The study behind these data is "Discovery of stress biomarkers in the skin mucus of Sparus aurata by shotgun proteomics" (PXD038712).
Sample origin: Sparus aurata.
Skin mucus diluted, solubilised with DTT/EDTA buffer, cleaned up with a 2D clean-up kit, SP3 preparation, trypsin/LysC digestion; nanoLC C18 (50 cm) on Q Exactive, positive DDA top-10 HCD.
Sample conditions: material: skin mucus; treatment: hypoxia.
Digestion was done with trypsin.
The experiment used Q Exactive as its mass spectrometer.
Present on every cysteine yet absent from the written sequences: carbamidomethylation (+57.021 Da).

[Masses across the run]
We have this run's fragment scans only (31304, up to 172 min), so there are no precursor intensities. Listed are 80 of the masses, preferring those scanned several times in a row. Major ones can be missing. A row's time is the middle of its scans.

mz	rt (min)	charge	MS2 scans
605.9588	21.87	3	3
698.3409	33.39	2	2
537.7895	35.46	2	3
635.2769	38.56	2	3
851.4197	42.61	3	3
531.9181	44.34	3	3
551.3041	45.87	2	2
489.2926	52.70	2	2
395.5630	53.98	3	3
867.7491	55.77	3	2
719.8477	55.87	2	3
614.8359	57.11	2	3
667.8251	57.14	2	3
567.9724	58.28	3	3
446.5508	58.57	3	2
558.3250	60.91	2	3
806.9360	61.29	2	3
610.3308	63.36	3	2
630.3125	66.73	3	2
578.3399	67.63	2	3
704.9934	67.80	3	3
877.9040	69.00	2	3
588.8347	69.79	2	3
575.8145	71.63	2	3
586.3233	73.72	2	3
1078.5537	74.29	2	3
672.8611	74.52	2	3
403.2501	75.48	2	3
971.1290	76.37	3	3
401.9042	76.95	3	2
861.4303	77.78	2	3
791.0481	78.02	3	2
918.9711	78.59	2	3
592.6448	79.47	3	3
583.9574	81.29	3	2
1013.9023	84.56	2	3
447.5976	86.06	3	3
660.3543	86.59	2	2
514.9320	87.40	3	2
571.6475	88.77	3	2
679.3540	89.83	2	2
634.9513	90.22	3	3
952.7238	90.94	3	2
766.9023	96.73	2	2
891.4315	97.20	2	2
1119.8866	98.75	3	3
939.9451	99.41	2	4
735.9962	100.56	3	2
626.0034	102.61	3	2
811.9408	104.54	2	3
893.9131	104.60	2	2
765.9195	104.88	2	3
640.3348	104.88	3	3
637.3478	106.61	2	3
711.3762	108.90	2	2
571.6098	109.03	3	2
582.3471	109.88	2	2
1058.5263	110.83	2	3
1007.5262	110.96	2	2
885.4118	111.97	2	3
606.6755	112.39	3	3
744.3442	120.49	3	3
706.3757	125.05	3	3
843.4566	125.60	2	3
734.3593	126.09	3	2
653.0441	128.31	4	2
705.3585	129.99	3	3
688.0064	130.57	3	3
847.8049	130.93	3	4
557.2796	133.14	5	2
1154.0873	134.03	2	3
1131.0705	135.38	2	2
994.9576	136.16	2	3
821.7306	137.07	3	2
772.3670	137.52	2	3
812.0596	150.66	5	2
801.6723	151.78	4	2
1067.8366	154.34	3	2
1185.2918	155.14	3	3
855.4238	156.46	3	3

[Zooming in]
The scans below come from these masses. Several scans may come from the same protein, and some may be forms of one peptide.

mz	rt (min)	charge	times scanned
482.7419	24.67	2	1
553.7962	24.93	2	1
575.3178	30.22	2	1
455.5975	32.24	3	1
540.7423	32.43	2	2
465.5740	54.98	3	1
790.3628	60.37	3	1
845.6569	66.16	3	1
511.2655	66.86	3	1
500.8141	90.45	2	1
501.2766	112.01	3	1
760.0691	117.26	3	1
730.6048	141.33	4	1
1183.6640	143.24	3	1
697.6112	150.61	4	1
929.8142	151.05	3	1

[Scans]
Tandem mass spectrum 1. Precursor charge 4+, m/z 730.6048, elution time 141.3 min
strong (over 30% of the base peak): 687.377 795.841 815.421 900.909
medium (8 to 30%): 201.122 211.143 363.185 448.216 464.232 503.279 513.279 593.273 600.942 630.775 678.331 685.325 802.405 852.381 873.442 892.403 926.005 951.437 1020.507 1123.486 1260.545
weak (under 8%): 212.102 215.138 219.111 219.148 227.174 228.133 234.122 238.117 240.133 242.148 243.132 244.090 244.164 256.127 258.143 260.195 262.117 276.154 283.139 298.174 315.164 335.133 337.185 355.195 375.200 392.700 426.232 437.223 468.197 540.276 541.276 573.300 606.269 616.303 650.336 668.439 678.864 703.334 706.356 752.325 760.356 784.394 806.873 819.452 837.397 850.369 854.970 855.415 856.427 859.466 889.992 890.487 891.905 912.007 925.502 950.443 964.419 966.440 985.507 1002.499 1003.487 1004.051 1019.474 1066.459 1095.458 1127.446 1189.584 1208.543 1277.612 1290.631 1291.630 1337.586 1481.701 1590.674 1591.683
Sequence: IGYNPASVAFVPISGWHGDNMLETSEK - 99%
From: Elongation factor 1-alpha (LOC115578802, A0A671YVJ2)
Annotated peaks: 201.12: internal-IS; 211.14: internal-PI; 212.10: internal-NP; 215.14: internal-LE-CO; 219.11: internal-AF; 238.12: internal-PAS-H2O; 243.13: internal-LE; 256.13: internal-PAS; 258.14: y2-H2O; 276.15: y2; 283.14: internal-NPA; 298.17: internal-PIS; 335.13: internal-GYN; 355.20: internal-PASV; 363.19: y3; 426.23: internal-PASVA; 448.22: b4; 464.23: y4; 468.20: internal-SGWH; 541.28: internal-PISGW; 573.30: internal-PASVAF; 593.27: y5; 600.94: y16 3+; 616.30: b6; 630.78: y11 2+; 678.33: internal-PISGWH; 685.33: b7-H2O; 703.33: b7; 706.36: y6; 752.33: y13 2+; 784.39: b8-H2O; 795.84: y14 2+; 802.41: b8; 837.40: y7; 852.38: y15 2+; 873.44: b9; 891.91: y16-H2O 2+; 892.40: y16-NH3 2+; 900.91: y16 2+; 950.44: y17 2+; 951.44: y8; 1002.50: b10-H2O; 1003.49: b10-NH3; 1020.51: b10; 1066.46: y9; 1123.49: y10; 1260.55: y11; 1590.67: y14; 1591.68: y14 13C

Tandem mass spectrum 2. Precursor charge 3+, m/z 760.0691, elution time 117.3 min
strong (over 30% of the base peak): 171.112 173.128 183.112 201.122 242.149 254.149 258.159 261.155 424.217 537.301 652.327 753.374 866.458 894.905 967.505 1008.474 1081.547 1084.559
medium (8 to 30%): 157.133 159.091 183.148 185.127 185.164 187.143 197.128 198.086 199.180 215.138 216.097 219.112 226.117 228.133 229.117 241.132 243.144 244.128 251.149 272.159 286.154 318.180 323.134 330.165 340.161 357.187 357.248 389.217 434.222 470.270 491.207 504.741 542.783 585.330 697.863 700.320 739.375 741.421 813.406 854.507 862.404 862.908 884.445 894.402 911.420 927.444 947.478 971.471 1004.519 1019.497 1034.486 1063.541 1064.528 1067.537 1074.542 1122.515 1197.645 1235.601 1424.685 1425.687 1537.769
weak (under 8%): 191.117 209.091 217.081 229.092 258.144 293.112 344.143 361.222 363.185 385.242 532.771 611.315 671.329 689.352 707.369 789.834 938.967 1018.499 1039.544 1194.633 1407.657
Sequence: LSAINNKIDDINTLTDLYNK - 99%
From: Envoplakin-like (LOC115575925, A0A671TZM8)
Annotated peaks: 157.13: internal-AI-CO; 173.13: a2; 183.11: b2-H2O; 185.13: internal-AI; 187.14: internal-TL-CO; 197.13: internal-TL-H2O; 198.09: internal-NT-H2O; 201.12: b2; 215.14: internal-TL; 216.10: internal-NT; 217.08: internal-TD; 228.13: internal-IN; 229.09: internal-NN; 229.12: internal-ID; 243.14: y2-H2O; 244.13: y2-NH3; 254.15: b3-H2O; 261.16: y2; 272.16: b3; 330.17: internal-LTD; 344.14: internal-IDD; 357.19: internal-NNK; 357.25: a4; 385.24: b4; 424.22: y3; 470.27: internal-INNK; 537.30: y4; 542.78: b10 2+; 652.33: y5; 697.86: b13-H2O 2+; 741.42: b7; 753.37: y6; 854.51: b8; 866.46: y7; 938.97: y16-NH3 2+; 947.48: y16 2+; 967.51: y8; 1039.54: y18 2+; 1063.54: y9-H2O; 1064.53: y9-NH3; 1067.54: b10-NH3; 1074.54: y19-NH3 2+; 1081.55: y9; 1084.56: b10; 1194.63: y10; 1197.65: b11; 1407.66: y12-NH3; 1424.69: y12; 1425.69: y12 13C; 1537.77: y13
Probably mixed in: AVAFVPISGWHGDNM[+15.9949]LEASEK, 3+, precursor 758.70. Ions: 171.11: b2; 242.15: b3; 363.19: y3; 389.22: b4; 434.22: y4

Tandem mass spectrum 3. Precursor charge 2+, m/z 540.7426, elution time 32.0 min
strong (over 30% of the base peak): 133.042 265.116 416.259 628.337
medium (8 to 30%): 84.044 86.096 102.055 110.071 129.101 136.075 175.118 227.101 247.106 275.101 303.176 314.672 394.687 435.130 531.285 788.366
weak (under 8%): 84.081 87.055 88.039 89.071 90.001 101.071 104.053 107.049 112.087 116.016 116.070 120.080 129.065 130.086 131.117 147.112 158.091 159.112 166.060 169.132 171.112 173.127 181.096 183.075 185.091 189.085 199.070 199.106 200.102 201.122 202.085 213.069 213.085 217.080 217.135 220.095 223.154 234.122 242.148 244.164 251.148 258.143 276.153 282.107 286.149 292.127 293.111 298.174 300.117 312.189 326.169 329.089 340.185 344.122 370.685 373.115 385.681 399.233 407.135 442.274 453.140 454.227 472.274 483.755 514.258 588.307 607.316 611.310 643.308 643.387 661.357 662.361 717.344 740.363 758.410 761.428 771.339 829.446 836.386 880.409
Sequence: EYCPDIQR - 99%
From: Envoplakin-like (LOC115575925, A0A671TZM8)
Annotated peaks: 84.04: immonium E-H2O; 86.10: immonium L/I; 88.04: immonium D; 101.07: immonium Q; 102.06: a1; 112.09: immonium R-NH3; 133.04: immonium C(cam); 136.08: immonium Y; 158.09: y1-NH3; 175.12: y1; 185.09: internal-PD-CO; 213.09: internal-PD; 242.15: internal-IQ; 265.12: a2; 275.10: b2-H2O; 286.15: y2-NH3; 293.11: b2; 303.18: y2; 314.67: y5 2+; 326.17: internal-PDI; 373.12: internal-CPD; 385.68: y6-H2O 2+; 394.69: y6 2+; 399.23: y3-NH3; 416.26: y3; 435.13: b3-H2O; 453.14: b3; 454.23: internal-PDIQ; 514.26: y4-NH3; 531.29: y4; 611.31: y5-NH3; 628.34: y5; 771.34: y6-NH3; 788.37: y6

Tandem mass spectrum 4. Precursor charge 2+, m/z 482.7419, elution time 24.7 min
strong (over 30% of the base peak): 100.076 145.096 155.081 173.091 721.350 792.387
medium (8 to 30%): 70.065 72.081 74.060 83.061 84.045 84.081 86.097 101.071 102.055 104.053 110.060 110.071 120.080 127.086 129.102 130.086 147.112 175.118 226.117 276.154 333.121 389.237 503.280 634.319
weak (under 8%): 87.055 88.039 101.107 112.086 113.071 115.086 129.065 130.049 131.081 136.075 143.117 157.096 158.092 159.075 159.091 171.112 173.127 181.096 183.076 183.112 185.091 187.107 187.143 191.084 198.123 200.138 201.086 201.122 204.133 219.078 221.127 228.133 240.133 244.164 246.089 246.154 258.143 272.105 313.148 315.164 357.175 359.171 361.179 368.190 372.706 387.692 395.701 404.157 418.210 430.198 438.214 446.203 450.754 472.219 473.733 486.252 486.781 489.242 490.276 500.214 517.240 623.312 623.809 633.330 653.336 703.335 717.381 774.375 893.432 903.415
Sequence: ATASMNLEK - 99%
From: Envoplakin-like (LOC115575925, A0A671TZM8)
Annotated peaks: 74.06: immonium T; 84.05: immonium E-H2O; 84.08: immonium K-NH3; 86.10: immonium L/I; 87.06: immonium N; 101.11: immonium K; 102.06: immonium E; 104.05: immonium M; 129.10: y1-H2O; 130.09: y1-NH3; 131.08: internal-AS-CO; 145.10: a2; 147.11: y1; 155.08: b2-H2O; 159.08: internal-AS; 173.09: b2; 191.08: internal-SM-CO; 200.14: internal-NL-CO; 219.08: internal-SM; 226.12: b3-H2O; 228.13: internal-NL; 246.09: internal-MN; 258.14: y2-H2O; 276.15: y2; 313.15: b4-H2O; 333.12: internal-SMN; 357.18: internal-NLE; 359.17: internal-MNL; 361.18: y6 2+; 387.69: y7-H2O 2+; 389.24: y3; 404.16: internal-ASMN; 438.21: y8-H2O 2+; 446.20: internal-SMNL; 473.73: parent-H2O 2+; 486.25: y4-NH3; 503.28: y4; 634.32: y5; 703.34: y6-H2O; 721.35: y6; 774.38: y7-H2O; 792.39: y7; 893.43: y8

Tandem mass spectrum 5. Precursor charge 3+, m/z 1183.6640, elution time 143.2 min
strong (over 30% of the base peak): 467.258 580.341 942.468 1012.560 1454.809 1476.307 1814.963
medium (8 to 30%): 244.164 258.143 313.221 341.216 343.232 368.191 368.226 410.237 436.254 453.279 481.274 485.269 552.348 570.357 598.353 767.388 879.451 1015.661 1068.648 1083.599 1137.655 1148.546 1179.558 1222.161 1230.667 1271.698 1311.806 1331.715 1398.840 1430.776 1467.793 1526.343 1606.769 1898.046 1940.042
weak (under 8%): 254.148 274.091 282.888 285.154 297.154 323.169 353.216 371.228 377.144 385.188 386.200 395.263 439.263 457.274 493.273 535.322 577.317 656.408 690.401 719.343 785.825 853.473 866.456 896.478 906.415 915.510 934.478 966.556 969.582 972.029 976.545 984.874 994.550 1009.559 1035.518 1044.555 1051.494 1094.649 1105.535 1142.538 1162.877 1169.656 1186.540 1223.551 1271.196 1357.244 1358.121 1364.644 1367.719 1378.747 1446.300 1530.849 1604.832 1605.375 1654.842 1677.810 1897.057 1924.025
Sequence: IGGIGTVPVGRVETGVLKPGMVVTFAPPQLTTEVK picked at isotope +1 - 90%
From: Elongation factor 1-alpha (LOC115578802, A0A671YVJ2)
Annotated peaks: 254.15: internal-PVG; 258.14: internal-GTV; 285.15: internal-GGIG; 313.22: a4; 323.17: internal-PPQ; 341.22: b4; 353.22: internal-VPVG; 371.23: internal-IGTV; 385.19: internal-PGMV; 436.25: internal-PPQL; 481.27: b6-H2O; 570.36: a7; 577.32: y5; 580.34: b7-H2O; 598.35: b7; 690.40: y6; 915.51: y8; 972.03: y18 2+; 994.55: y9-H2O; 1012.56: y9; 1083.60: y10; 1230.67: y11; 1271.20: y24 2+; 1271.70: y24 2+ 13C; 1331.72: y12; 1357.24: b28-NH3 2+; 1430.78: y13; 1814.96: y17

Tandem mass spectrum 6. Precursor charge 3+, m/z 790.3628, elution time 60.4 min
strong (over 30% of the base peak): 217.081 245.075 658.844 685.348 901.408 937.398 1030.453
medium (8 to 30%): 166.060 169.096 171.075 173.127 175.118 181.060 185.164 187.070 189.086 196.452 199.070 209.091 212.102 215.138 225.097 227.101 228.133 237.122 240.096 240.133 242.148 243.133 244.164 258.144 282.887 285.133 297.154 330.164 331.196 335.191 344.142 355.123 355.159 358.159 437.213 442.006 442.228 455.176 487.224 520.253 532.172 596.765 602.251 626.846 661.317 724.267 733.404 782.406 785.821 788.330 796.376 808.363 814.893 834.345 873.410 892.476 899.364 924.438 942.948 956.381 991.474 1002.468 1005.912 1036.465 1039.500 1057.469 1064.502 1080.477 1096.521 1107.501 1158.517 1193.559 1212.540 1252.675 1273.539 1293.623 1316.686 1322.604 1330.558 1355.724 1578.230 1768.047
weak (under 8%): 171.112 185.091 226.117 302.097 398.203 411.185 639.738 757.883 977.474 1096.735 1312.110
Sequence: SEGGRDWLEQDGPEQPEQSPK - 99%
From: Deoxynucleotidyltransferase terminal-interacting protein 1 (DNTTIP1, A0A671V3W7)
Annotated peaks: 189.09: a2; 199.07: b2-H2O; 217.08: b2; 244.16: y2; 331.20: y3; 355.16: internal-PEQ; 398.20: y7-H2O 2+; 442.23: y4-NH3; 487.22: b5; 520.25: y9 2+; 602.25: b6; 685.35: y6; 788.33: b7; 796.38: y7-NH3; 834.35: b15-NH3 2+; 901.41: b8; 924.44: y8-H2O; 1030.45: b9; 1039.50: y9; 1096.52: y10; 1158.52: b10; 1273.54: b11; 1330.56: b12

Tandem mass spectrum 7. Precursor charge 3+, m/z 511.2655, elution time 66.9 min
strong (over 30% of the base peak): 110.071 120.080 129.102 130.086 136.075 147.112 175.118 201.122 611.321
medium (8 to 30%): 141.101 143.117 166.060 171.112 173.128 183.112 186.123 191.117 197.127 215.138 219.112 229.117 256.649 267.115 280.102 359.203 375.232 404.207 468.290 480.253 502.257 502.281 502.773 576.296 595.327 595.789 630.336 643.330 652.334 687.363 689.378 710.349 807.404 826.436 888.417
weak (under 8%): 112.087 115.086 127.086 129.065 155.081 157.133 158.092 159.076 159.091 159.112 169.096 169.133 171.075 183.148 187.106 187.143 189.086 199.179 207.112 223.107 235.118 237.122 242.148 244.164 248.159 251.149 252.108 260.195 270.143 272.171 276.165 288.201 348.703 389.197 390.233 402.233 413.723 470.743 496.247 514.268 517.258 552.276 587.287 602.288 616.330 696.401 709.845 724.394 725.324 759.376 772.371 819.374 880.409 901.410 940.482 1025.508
Sequence: LDLSYNHLGESGVK - 99%
From: NACHT domain-containing protein (A0A671VLE3)
Annotated peaks: 110.07: immonium H; 129.10: y1-H2O; 130.09: y1-NH3; 136.08: immonium Y; 147.11: y1; 187.11: y4-NH3 2+; 201.12: a2; 229.12: b2; 390.23: y4; 413.72: y8 2+; 470.74: y9 2+; 552.28: y10 2+; 576.30: y6; 595.79: y11 2+; 643.33: y12-H2O 2+; 652.33: y12 2+; 689.38: y7; 709.85: y13 2+; 710.35: y13 2+ 13C; 826.44: y8; 940.48: y9

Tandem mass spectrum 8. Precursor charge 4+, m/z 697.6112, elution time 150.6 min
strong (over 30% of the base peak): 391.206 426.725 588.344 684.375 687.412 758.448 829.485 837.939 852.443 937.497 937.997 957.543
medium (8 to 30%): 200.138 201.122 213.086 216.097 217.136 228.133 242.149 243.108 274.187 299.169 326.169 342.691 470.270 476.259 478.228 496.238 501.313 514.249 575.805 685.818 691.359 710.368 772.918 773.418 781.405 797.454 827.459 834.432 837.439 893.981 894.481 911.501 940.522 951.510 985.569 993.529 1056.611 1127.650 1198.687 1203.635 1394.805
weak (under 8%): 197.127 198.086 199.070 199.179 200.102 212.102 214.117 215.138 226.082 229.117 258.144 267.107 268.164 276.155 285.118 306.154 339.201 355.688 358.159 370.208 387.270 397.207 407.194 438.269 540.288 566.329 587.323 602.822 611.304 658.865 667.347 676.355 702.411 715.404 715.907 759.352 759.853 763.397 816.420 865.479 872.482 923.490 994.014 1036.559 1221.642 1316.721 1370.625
Sequence: NQDFQTALHSLDFFLVNLPNNAIR - 90%
From: Envoplakin-like (LOC115575925, A0A671TZM8)
Annotated peaks: 226.08: b2-NH3; 243.11: b2; 342.69: y6 2+; 587.32: y5; 667.35: y6-NH3; 684.38: y6; 685.82: b12 2+; 759.35: b13 2+; 759.85: b13 2+ 13C; 797.45: y7; 894.48: y8-NH3; 911.50: y8; 1370.63: b12

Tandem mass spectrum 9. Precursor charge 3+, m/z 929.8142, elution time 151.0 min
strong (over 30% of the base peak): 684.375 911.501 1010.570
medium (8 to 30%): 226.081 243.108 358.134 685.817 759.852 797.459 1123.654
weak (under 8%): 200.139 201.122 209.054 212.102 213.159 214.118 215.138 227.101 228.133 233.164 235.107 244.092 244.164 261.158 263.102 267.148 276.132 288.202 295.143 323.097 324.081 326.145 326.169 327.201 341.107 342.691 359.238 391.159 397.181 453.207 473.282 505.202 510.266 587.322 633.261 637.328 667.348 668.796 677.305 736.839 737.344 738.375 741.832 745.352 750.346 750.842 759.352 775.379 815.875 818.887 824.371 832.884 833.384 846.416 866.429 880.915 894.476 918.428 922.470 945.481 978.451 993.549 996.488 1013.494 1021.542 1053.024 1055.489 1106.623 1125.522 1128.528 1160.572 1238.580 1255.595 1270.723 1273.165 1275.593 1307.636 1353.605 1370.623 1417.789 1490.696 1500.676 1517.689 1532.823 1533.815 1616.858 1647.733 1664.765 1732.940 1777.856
The same neutral mass as scan 8, at another charge and at about the same time. The peaks in common include scan 8's b12, b12 2+, b13 2+, y5, y6, y6 2+, y7 and y8.
Sequence: NQDFQTALHSLDFFLVNLPNNAIR - 99%
From: Envoplakin-like (LOC115575925, A0A671TZM8)
Annotated peaks: 200.14: internal-NL-CO; 201.12: internal-SL; 212.10: internal-PN; 213.16: internal-LV; 214.12: internal-VN; 226.08: b2-NH3; 228.13: internal-NL; 233.16: internal-FL-CO; 235.11: internal-DF-CO; 243.11: b2; 244.09: internal-QD; 261.16: internal-FL; 263.10: internal-DF; 267.15: internal-FF-CO; 276.13: internal-FQ; 288.20: y2; 295.14: internal-FF; 326.15: internal-PNN; 327.20: internal-LVN; 341.11: b3-NH3; 342.69: y6 2+; 358.13: b3; 359.24: y3; 391.16: internal-QDF; 397.18: internal-PNNA; 453.21: internal-HSLD; 473.28: y4; 505.20: b4; 510.27: internal-PNNAI; 587.32: y5; 633.26: b5; 667.35: y6-NH3; 677.31: b12-NH3 2+; 684.38: y6; 685.82: b12 2+; 750.35: b13-H2O 2+; 750.84: b13-NH3 2+; 759.35: b13 2+; 759.85: b13 2+ 13C; 797.46: y7; 824.37: b14-NH3 2+; 832.88: b14 2+; 833.38: b14 2+ 13C; 880.92: b15-NH3 2+; 894.48: y8-NH3; 911.50: y8; 918.43: b8; 993.55: y9-NH3; 1010.57: y9; 1055.49: b9; 1106.62: y10-NH3; 1123.65: y10; 1238.58: b11-NH3; 1255.60: b11; 1270.72: y11; 1273.17: y22 2+; 1353.61: b12-NH3; 1370.62: b12; 1417.79: y12; 1500.68: b13-NH3; 1517.69: b13; 1532.82: y13; 1533.82: y13 13C; 1647.73: b14-NH3; 1664.77: b14; 1732.94: y15; 1777.86: b15

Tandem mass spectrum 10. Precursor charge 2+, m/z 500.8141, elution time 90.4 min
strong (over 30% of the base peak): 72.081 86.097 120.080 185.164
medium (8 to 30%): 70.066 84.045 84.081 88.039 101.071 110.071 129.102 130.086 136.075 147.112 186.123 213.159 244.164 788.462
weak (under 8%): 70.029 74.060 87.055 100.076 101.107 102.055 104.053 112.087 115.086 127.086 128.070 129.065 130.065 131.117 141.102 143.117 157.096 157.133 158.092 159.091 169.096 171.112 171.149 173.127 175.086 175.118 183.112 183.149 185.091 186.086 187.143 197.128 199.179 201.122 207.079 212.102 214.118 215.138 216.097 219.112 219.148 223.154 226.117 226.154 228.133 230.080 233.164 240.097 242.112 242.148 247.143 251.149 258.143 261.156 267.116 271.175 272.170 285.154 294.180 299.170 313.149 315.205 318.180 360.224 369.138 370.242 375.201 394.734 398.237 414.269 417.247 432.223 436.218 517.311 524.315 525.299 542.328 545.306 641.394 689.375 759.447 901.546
Sequence: VLFVQGLPK - 99%
From: Acyl-CoA synthetase short-chain family member 3, mitochondrial (ACSS3, A0A671XAX6)
Annotated peaks: 70.07: immonium P; 72.08: immonium V; 84.05: immonium Q-NH3; 84.08: immonium K-NH3; 86.10: immonium L/I; 101.07: immonium Q; 101.11: immonium K; 120.08: immonium F; 129.10: y1-H2O; 130.09: y1-NH3; 143.12: internal-GL-CO; 147.11: y1; 158.09: internal-QG-CO; 171.11: internal-GL; 185.16: a2; 186.09: internal-QG; 213.16: b2; 219.15: internal-FV-CO; 226.15: y2-H2O; 228.13: internal-VQ; 233.16: internal-LF-CO; 244.16: y2; 247.14: internal-FV; 261.16: internal-LF; 285.15: internal-VQG; 299.17: internal-QGL; 360.22: b3; 375.20: internal-FVQ; 394.73: y7 2+; 398.24: internal-VQGL; 414.27: y4; 432.22: internal-FVQG; 525.30: y5-NH3; 542.33: y5; 641.39: y6; 788.46: y7; 901.55: y8

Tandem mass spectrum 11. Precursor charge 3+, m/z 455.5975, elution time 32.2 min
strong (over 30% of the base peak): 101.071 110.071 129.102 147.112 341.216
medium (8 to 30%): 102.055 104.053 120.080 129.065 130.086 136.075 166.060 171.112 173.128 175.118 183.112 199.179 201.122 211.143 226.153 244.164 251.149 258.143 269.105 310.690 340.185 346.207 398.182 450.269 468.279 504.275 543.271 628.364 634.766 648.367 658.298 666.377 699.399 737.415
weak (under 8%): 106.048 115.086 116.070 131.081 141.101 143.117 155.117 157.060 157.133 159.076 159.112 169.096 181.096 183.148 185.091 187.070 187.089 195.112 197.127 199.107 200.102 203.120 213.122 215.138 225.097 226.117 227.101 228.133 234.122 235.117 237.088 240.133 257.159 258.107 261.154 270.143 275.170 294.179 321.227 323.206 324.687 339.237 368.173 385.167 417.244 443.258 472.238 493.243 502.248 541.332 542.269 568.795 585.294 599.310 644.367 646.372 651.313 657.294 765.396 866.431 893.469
Sequence: KPLEPTASSLPPK - 99%
From: Envoplakin-like (LOC115575925, A0A671TZM8)
Annotated peaks: 102.06: immonium E; 129.10: y1-H2O; 130.09: y1-NH3; 147.11: y1; 171.11: y3 2+; 226.15: b2; 244.16: y2; 270.14: internal-PTA; 321.23: b3-H2O; 323.21: y3-H2O; 324.69: b6-H2O 2+; 339.24: b3; 340.19: internal-PLE; 341.22: y3; 450.27: b4-H2O; 468.28: b4; 504.28: b10-NH3 2+; 541.33: y5; 628.36: y6; 648.37: b6-H2O; 666.38: b6; 699.40: y7; 737.42: b7; 893.47: b9-H2O

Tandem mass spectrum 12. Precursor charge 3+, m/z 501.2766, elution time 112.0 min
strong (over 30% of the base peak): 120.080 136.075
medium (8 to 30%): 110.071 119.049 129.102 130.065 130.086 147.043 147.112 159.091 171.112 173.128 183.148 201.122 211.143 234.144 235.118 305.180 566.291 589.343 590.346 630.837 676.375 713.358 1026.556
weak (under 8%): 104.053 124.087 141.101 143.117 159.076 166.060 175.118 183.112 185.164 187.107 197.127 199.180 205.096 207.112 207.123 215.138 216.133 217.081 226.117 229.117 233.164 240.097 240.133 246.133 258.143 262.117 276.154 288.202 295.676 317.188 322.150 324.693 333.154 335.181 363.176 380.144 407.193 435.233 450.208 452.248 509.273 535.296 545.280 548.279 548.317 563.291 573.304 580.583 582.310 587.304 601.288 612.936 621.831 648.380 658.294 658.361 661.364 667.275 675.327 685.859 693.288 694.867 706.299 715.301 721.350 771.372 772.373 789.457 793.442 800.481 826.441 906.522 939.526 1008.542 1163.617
Sequence: IGAPHSLIFGGFASK - 99%
From: Acyl-CoA synthetase short-chain family member 3, mitochondrial (ACSS3, A0A671XAX6)
Annotated peaks: 110.07: immonium H; 120.08: immonium F; 129.10: y1-H2O; 130.09: y1-NH3; 143.12: a2; 147.11: y1; 171.11: b2; 216.13: y2-H2O; 226.12: internal-GAP; 234.14: y2; 246.13: y5-H2O 2+; 262.12: internal-FGG; 305.18: y3; 322.15: internal-PHS; 333.15: internal-GGFA; 363.18: internal-GAPH; 435.23: internal-PHSL; 452.25: y4; 509.27: y5; 535.30: a6; 545.28: b6-H2O; 548.28: y6-H2O; 548.32: internal-PHSLI; 563.29: b6; 566.29: y6; 573.30: y11-H2O 2+; 582.31: y11 2+; 621.83: y12-H2O 2+; 630.84: y12 2+; 648.38: a7; 658.36: b7-H2O; 676.38: b7; 685.86: y14-H2O 2+; 694.87: y14 2+; 713.36: y7; 789.46: b8; 826.44: y8; 939.53: y9; 1008.54: y10-H2O; 1026.56: y10; 1163.62: y11

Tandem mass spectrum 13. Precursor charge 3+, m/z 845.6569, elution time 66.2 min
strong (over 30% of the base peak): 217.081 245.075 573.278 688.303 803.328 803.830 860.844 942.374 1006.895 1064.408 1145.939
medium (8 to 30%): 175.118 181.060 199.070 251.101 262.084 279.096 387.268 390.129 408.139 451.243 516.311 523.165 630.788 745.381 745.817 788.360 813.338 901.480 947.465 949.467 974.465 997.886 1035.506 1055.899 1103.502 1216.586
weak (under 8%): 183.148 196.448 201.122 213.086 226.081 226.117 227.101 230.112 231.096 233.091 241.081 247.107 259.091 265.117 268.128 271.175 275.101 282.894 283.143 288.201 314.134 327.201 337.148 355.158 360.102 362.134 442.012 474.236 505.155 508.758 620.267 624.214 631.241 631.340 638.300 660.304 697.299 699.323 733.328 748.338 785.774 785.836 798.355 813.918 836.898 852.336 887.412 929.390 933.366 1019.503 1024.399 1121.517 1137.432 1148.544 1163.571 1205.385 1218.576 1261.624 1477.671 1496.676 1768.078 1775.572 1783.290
Sequence: DEYDEYDDDDDEDRNDEVIR - 99%
From: Envoplakin-like (LOC115575925, A0A671TZM8)
Annotated peaks: 175.12: y1; 217.08: a2; 245.08: b2; 251.10: internal-YD-CO; 271.18: y2-NH3; 279.10: internal-YD; 288.20: y2; 360.10: internal-DDE; 387.27: y3; 390.13: b3-H2O; 408.14: b3; 451.24: y7 2+; 505.16: b4-H2O; 508.76: y8 2+; 516.31: y4; 523.17: b4; 573.28: y9 2+; 630.79: y10 2+; 631.34: y5; 688.30: y11 2+; 745.38: y6; 745.82: y12 2+; 803.33: y13 2+; 803.83: y13 2+ 13C; 852.34: y14-NH3 2+; 860.84: y14 2+; 901.48: y7; 933.37: y15-H2O 2+; 942.37: y15 2+; 997.89: y16-H2O 2+; 1006.90: y16 2+; 1055.90: y17-NH3 2+; 1064.41: y17 2+; 1137.43: y18-NH3 2+; 1145.94: y18 2+

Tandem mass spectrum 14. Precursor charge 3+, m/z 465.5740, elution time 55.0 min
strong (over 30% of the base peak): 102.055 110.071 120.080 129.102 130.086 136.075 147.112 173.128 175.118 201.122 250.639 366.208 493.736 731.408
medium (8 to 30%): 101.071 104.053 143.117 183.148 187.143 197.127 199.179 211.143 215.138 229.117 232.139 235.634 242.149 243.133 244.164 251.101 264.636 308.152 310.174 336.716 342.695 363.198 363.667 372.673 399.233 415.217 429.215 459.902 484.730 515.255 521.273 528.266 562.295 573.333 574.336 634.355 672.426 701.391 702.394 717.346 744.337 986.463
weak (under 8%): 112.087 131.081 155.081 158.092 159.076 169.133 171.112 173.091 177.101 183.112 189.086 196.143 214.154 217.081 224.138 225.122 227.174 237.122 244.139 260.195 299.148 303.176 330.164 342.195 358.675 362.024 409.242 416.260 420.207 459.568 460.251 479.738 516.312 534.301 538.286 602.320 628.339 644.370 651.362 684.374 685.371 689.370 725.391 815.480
Sequence: SRFHSEIEVYK - 99%
From: Envoplakin-like (LOC115575925, A0A671TZM8)
Annotated peaks: 102.06: immonium E; 110.07: immonium H; 112.09: immonium R-NH3; 120.08: immonium F; 129.10: y1-H2O; 130.09: y1-NH3; 136.08: immonium Y; 147.11: y1; 244.14: b2; 264.64: b4 2+; 299.15: b5-H2O 2+; 308.15: b5 2+; 310.17: y2; 330.16: internal-SEI; 363.67: b6-H2O 2+; 372.67: b6 2+; 409.24: y3; 420.21: b7-H2O 2+; 429.22: b7 2+; 459.57: parent-H2O 3+; 459.90: parent-H2O 3+ 13C; 484.73: b8-H2O 2+; 493.74: b8 2+; 528.27: b4; 538.29: y4; 651.36: y5; 744.34: b6; 986.46: b8

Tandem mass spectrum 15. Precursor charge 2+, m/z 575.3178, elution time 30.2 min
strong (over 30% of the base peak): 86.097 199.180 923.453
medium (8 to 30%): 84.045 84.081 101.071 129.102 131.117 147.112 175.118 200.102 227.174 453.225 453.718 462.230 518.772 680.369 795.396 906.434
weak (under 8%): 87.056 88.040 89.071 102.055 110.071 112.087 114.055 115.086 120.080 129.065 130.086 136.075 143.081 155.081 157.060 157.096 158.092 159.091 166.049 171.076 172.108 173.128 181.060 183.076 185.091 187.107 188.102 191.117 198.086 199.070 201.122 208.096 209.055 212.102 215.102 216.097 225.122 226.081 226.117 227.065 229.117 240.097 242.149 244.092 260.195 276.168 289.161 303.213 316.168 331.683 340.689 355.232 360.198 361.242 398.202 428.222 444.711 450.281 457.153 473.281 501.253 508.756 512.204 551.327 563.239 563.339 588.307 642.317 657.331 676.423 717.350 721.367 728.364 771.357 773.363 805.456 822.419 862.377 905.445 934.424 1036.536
Sequence: LIQDETFKR - 99%
From: Envoplakin-like (LOC115575925, A0A671TZM8)
Annotated peaks: 84.05: immonium E-H2O; 84.08: immonium K-NH3; 86.10: immonium L/I; 88.04: immonium D; 101.07: immonium Q; 102.06: immonium E; 112.09: immonium R-NH3; 120.08: immonium F; 158.09: y1-NH3; 175.12: y1; 199.18: a2; 216.10: internal-QD-CO; 227.17: b2; 242.15: internal-IQ; 244.09: internal-QD; 276.17: y4 2+; 303.21: y2; 331.68: y5-H2O 2+; 340.69: y5 2+; 355.23: b3; 398.20: y6 2+; 450.28: y3; 453.23: y7-H2O 2+; 453.72: y7-NH3 2+; 462.23: y7 2+; 518.77: y8 2+; 551.33: y4; 680.37: y5; 795.40: y6; 905.45: y7-H2O; 906.43: y7-NH3; 923.45: y7; 1036.54: y8

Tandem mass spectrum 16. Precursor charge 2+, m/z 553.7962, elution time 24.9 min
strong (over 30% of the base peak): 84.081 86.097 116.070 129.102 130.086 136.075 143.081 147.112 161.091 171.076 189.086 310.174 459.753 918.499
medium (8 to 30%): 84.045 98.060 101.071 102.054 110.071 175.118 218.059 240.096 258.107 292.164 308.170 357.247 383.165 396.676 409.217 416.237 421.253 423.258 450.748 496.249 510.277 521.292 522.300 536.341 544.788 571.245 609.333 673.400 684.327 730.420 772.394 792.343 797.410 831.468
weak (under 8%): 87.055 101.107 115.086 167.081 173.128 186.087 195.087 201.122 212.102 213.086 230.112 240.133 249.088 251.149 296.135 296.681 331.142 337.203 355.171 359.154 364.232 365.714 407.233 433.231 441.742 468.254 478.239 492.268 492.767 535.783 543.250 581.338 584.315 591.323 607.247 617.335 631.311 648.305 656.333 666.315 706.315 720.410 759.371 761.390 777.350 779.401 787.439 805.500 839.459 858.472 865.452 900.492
Sequence: STSTGHLIYK - 99%
From: Elongation factor 1-alpha (LOC115578802, A0A671YVJ2)
Annotated peaks: 84.08: immonium K-NH3; 86.10: immonium L/I; 101.11: immonium K; 110.07: immonium H; 129.10: y1-H2O; 130.09: y1-NH3; 136.08: immonium Y; 147.11: y1; 161.09: a2; 171.08: b2-H2O; 189.09: b2; 195.09: internal-GH; 251.15: internal-HL; 258.11: b3-H2O; 292.16: y2-H2O; 296.14: internal-TGH; 308.17: internal-GHL; 310.17: y2; 337.20: y5 2+; 359.15: b4-H2O; 364.23: internal-HLI; 365.71: y6 2+; 383.17: internal-STGH; 407.23: y7-H2O 2+; 409.22: internal-TGHL; 416.24: y7 2+; 421.25: internal-GHLI; 423.26: y3; 450.75: y8-H2O 2+; 459.75: y8 2+; 510.28: y9 2+; 536.34: y4; 543.25: a6; 544.79: parent-H2O 2+; 571.25: b6; 656.33: a7; 666.32: b7-H2O; 673.40: y5; 684.33: b7; 730.42: y6; 779.40: b8-H2O; 797.41: b8; 831.47: y7; 900.49: y8-H2O; 918.50: y8

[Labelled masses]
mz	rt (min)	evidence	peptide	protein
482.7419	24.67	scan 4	ATASMNLEK	Envoplakin-like (A0A671TZM8)
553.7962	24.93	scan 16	STSTGHLIYK	Elongation factor 1-alpha (A0A671YVJ2)
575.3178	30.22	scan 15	LIQDETFKR	Envoplakin-like (A0A671TZM8)
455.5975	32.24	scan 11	KPLEPTASSLPPK	Envoplakin-like (A0A671TZM8)
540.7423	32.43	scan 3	EYCPDIQR	Envoplakin-like (A0A671TZM8)
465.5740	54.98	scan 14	SRFHSEIEVYK	Envoplakin-like (A0A671TZM8)
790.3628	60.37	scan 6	SEGGRDWLEQDGPEQPEQSPK	DNTTIP1
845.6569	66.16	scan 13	DEYDEYDDDDDEDRNDEVIR	Envoplakin-like (A0A671TZM8)
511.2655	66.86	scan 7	LDLSYNHLGESGVK	NACHT domain-containing protein (A0A671VLE3)
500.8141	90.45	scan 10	VLFVQGLPK	ACSS3
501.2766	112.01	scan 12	IGAPHSLIFGGFASK	ACSS3
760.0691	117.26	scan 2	LSAINNKIDDINTLTDLYNK	Envoplakin-like (A0A671TZM8)
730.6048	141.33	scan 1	IGYNPASVAFVPISGWHGDNMLETSEK	Elongation factor 1-alpha (A0A671YVJ2)
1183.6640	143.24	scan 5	IGGIGTVPVGRVETGVLKPGMVVTFAPPQLTTEVK picked at isotope +1	Elongation factor 1-alpha (A0A671YVJ2)
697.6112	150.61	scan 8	NQDFQTALHSLDFFLVNLPNNAIR	Envoplakin-like (A0A671TZM8)
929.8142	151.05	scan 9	NQDFQTALHSLDFFLVNLPNNAIR	Envoplakin-like (A0A671TZM8)

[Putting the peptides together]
- Scans 1, 5 and 16: 3 peptides of Elongation factor 1-alpha (LOC115578802, A0A671YVJ2). These scans cover residues 21-30, 181-207 and 256-290 of its 462 residues.
- Scans 2, 3, 4, 8, 9, 11, 13, 14 and 15: 8 peptides of Envoplakin-like (LOC115575925, A0A671TZM8). These scans cover residues 271-303, 305-313, 386-393, 426-449, 508-527 and 659-678 of its 1709 residues.
- Scans 10 and 12: 2 peptides of Acyl-CoA synthetase short-chain family member 3, mitochondrial (ACSS3, A0A671XAX6). These scans cover residues 199-213 and 652-660 of its 708 residues.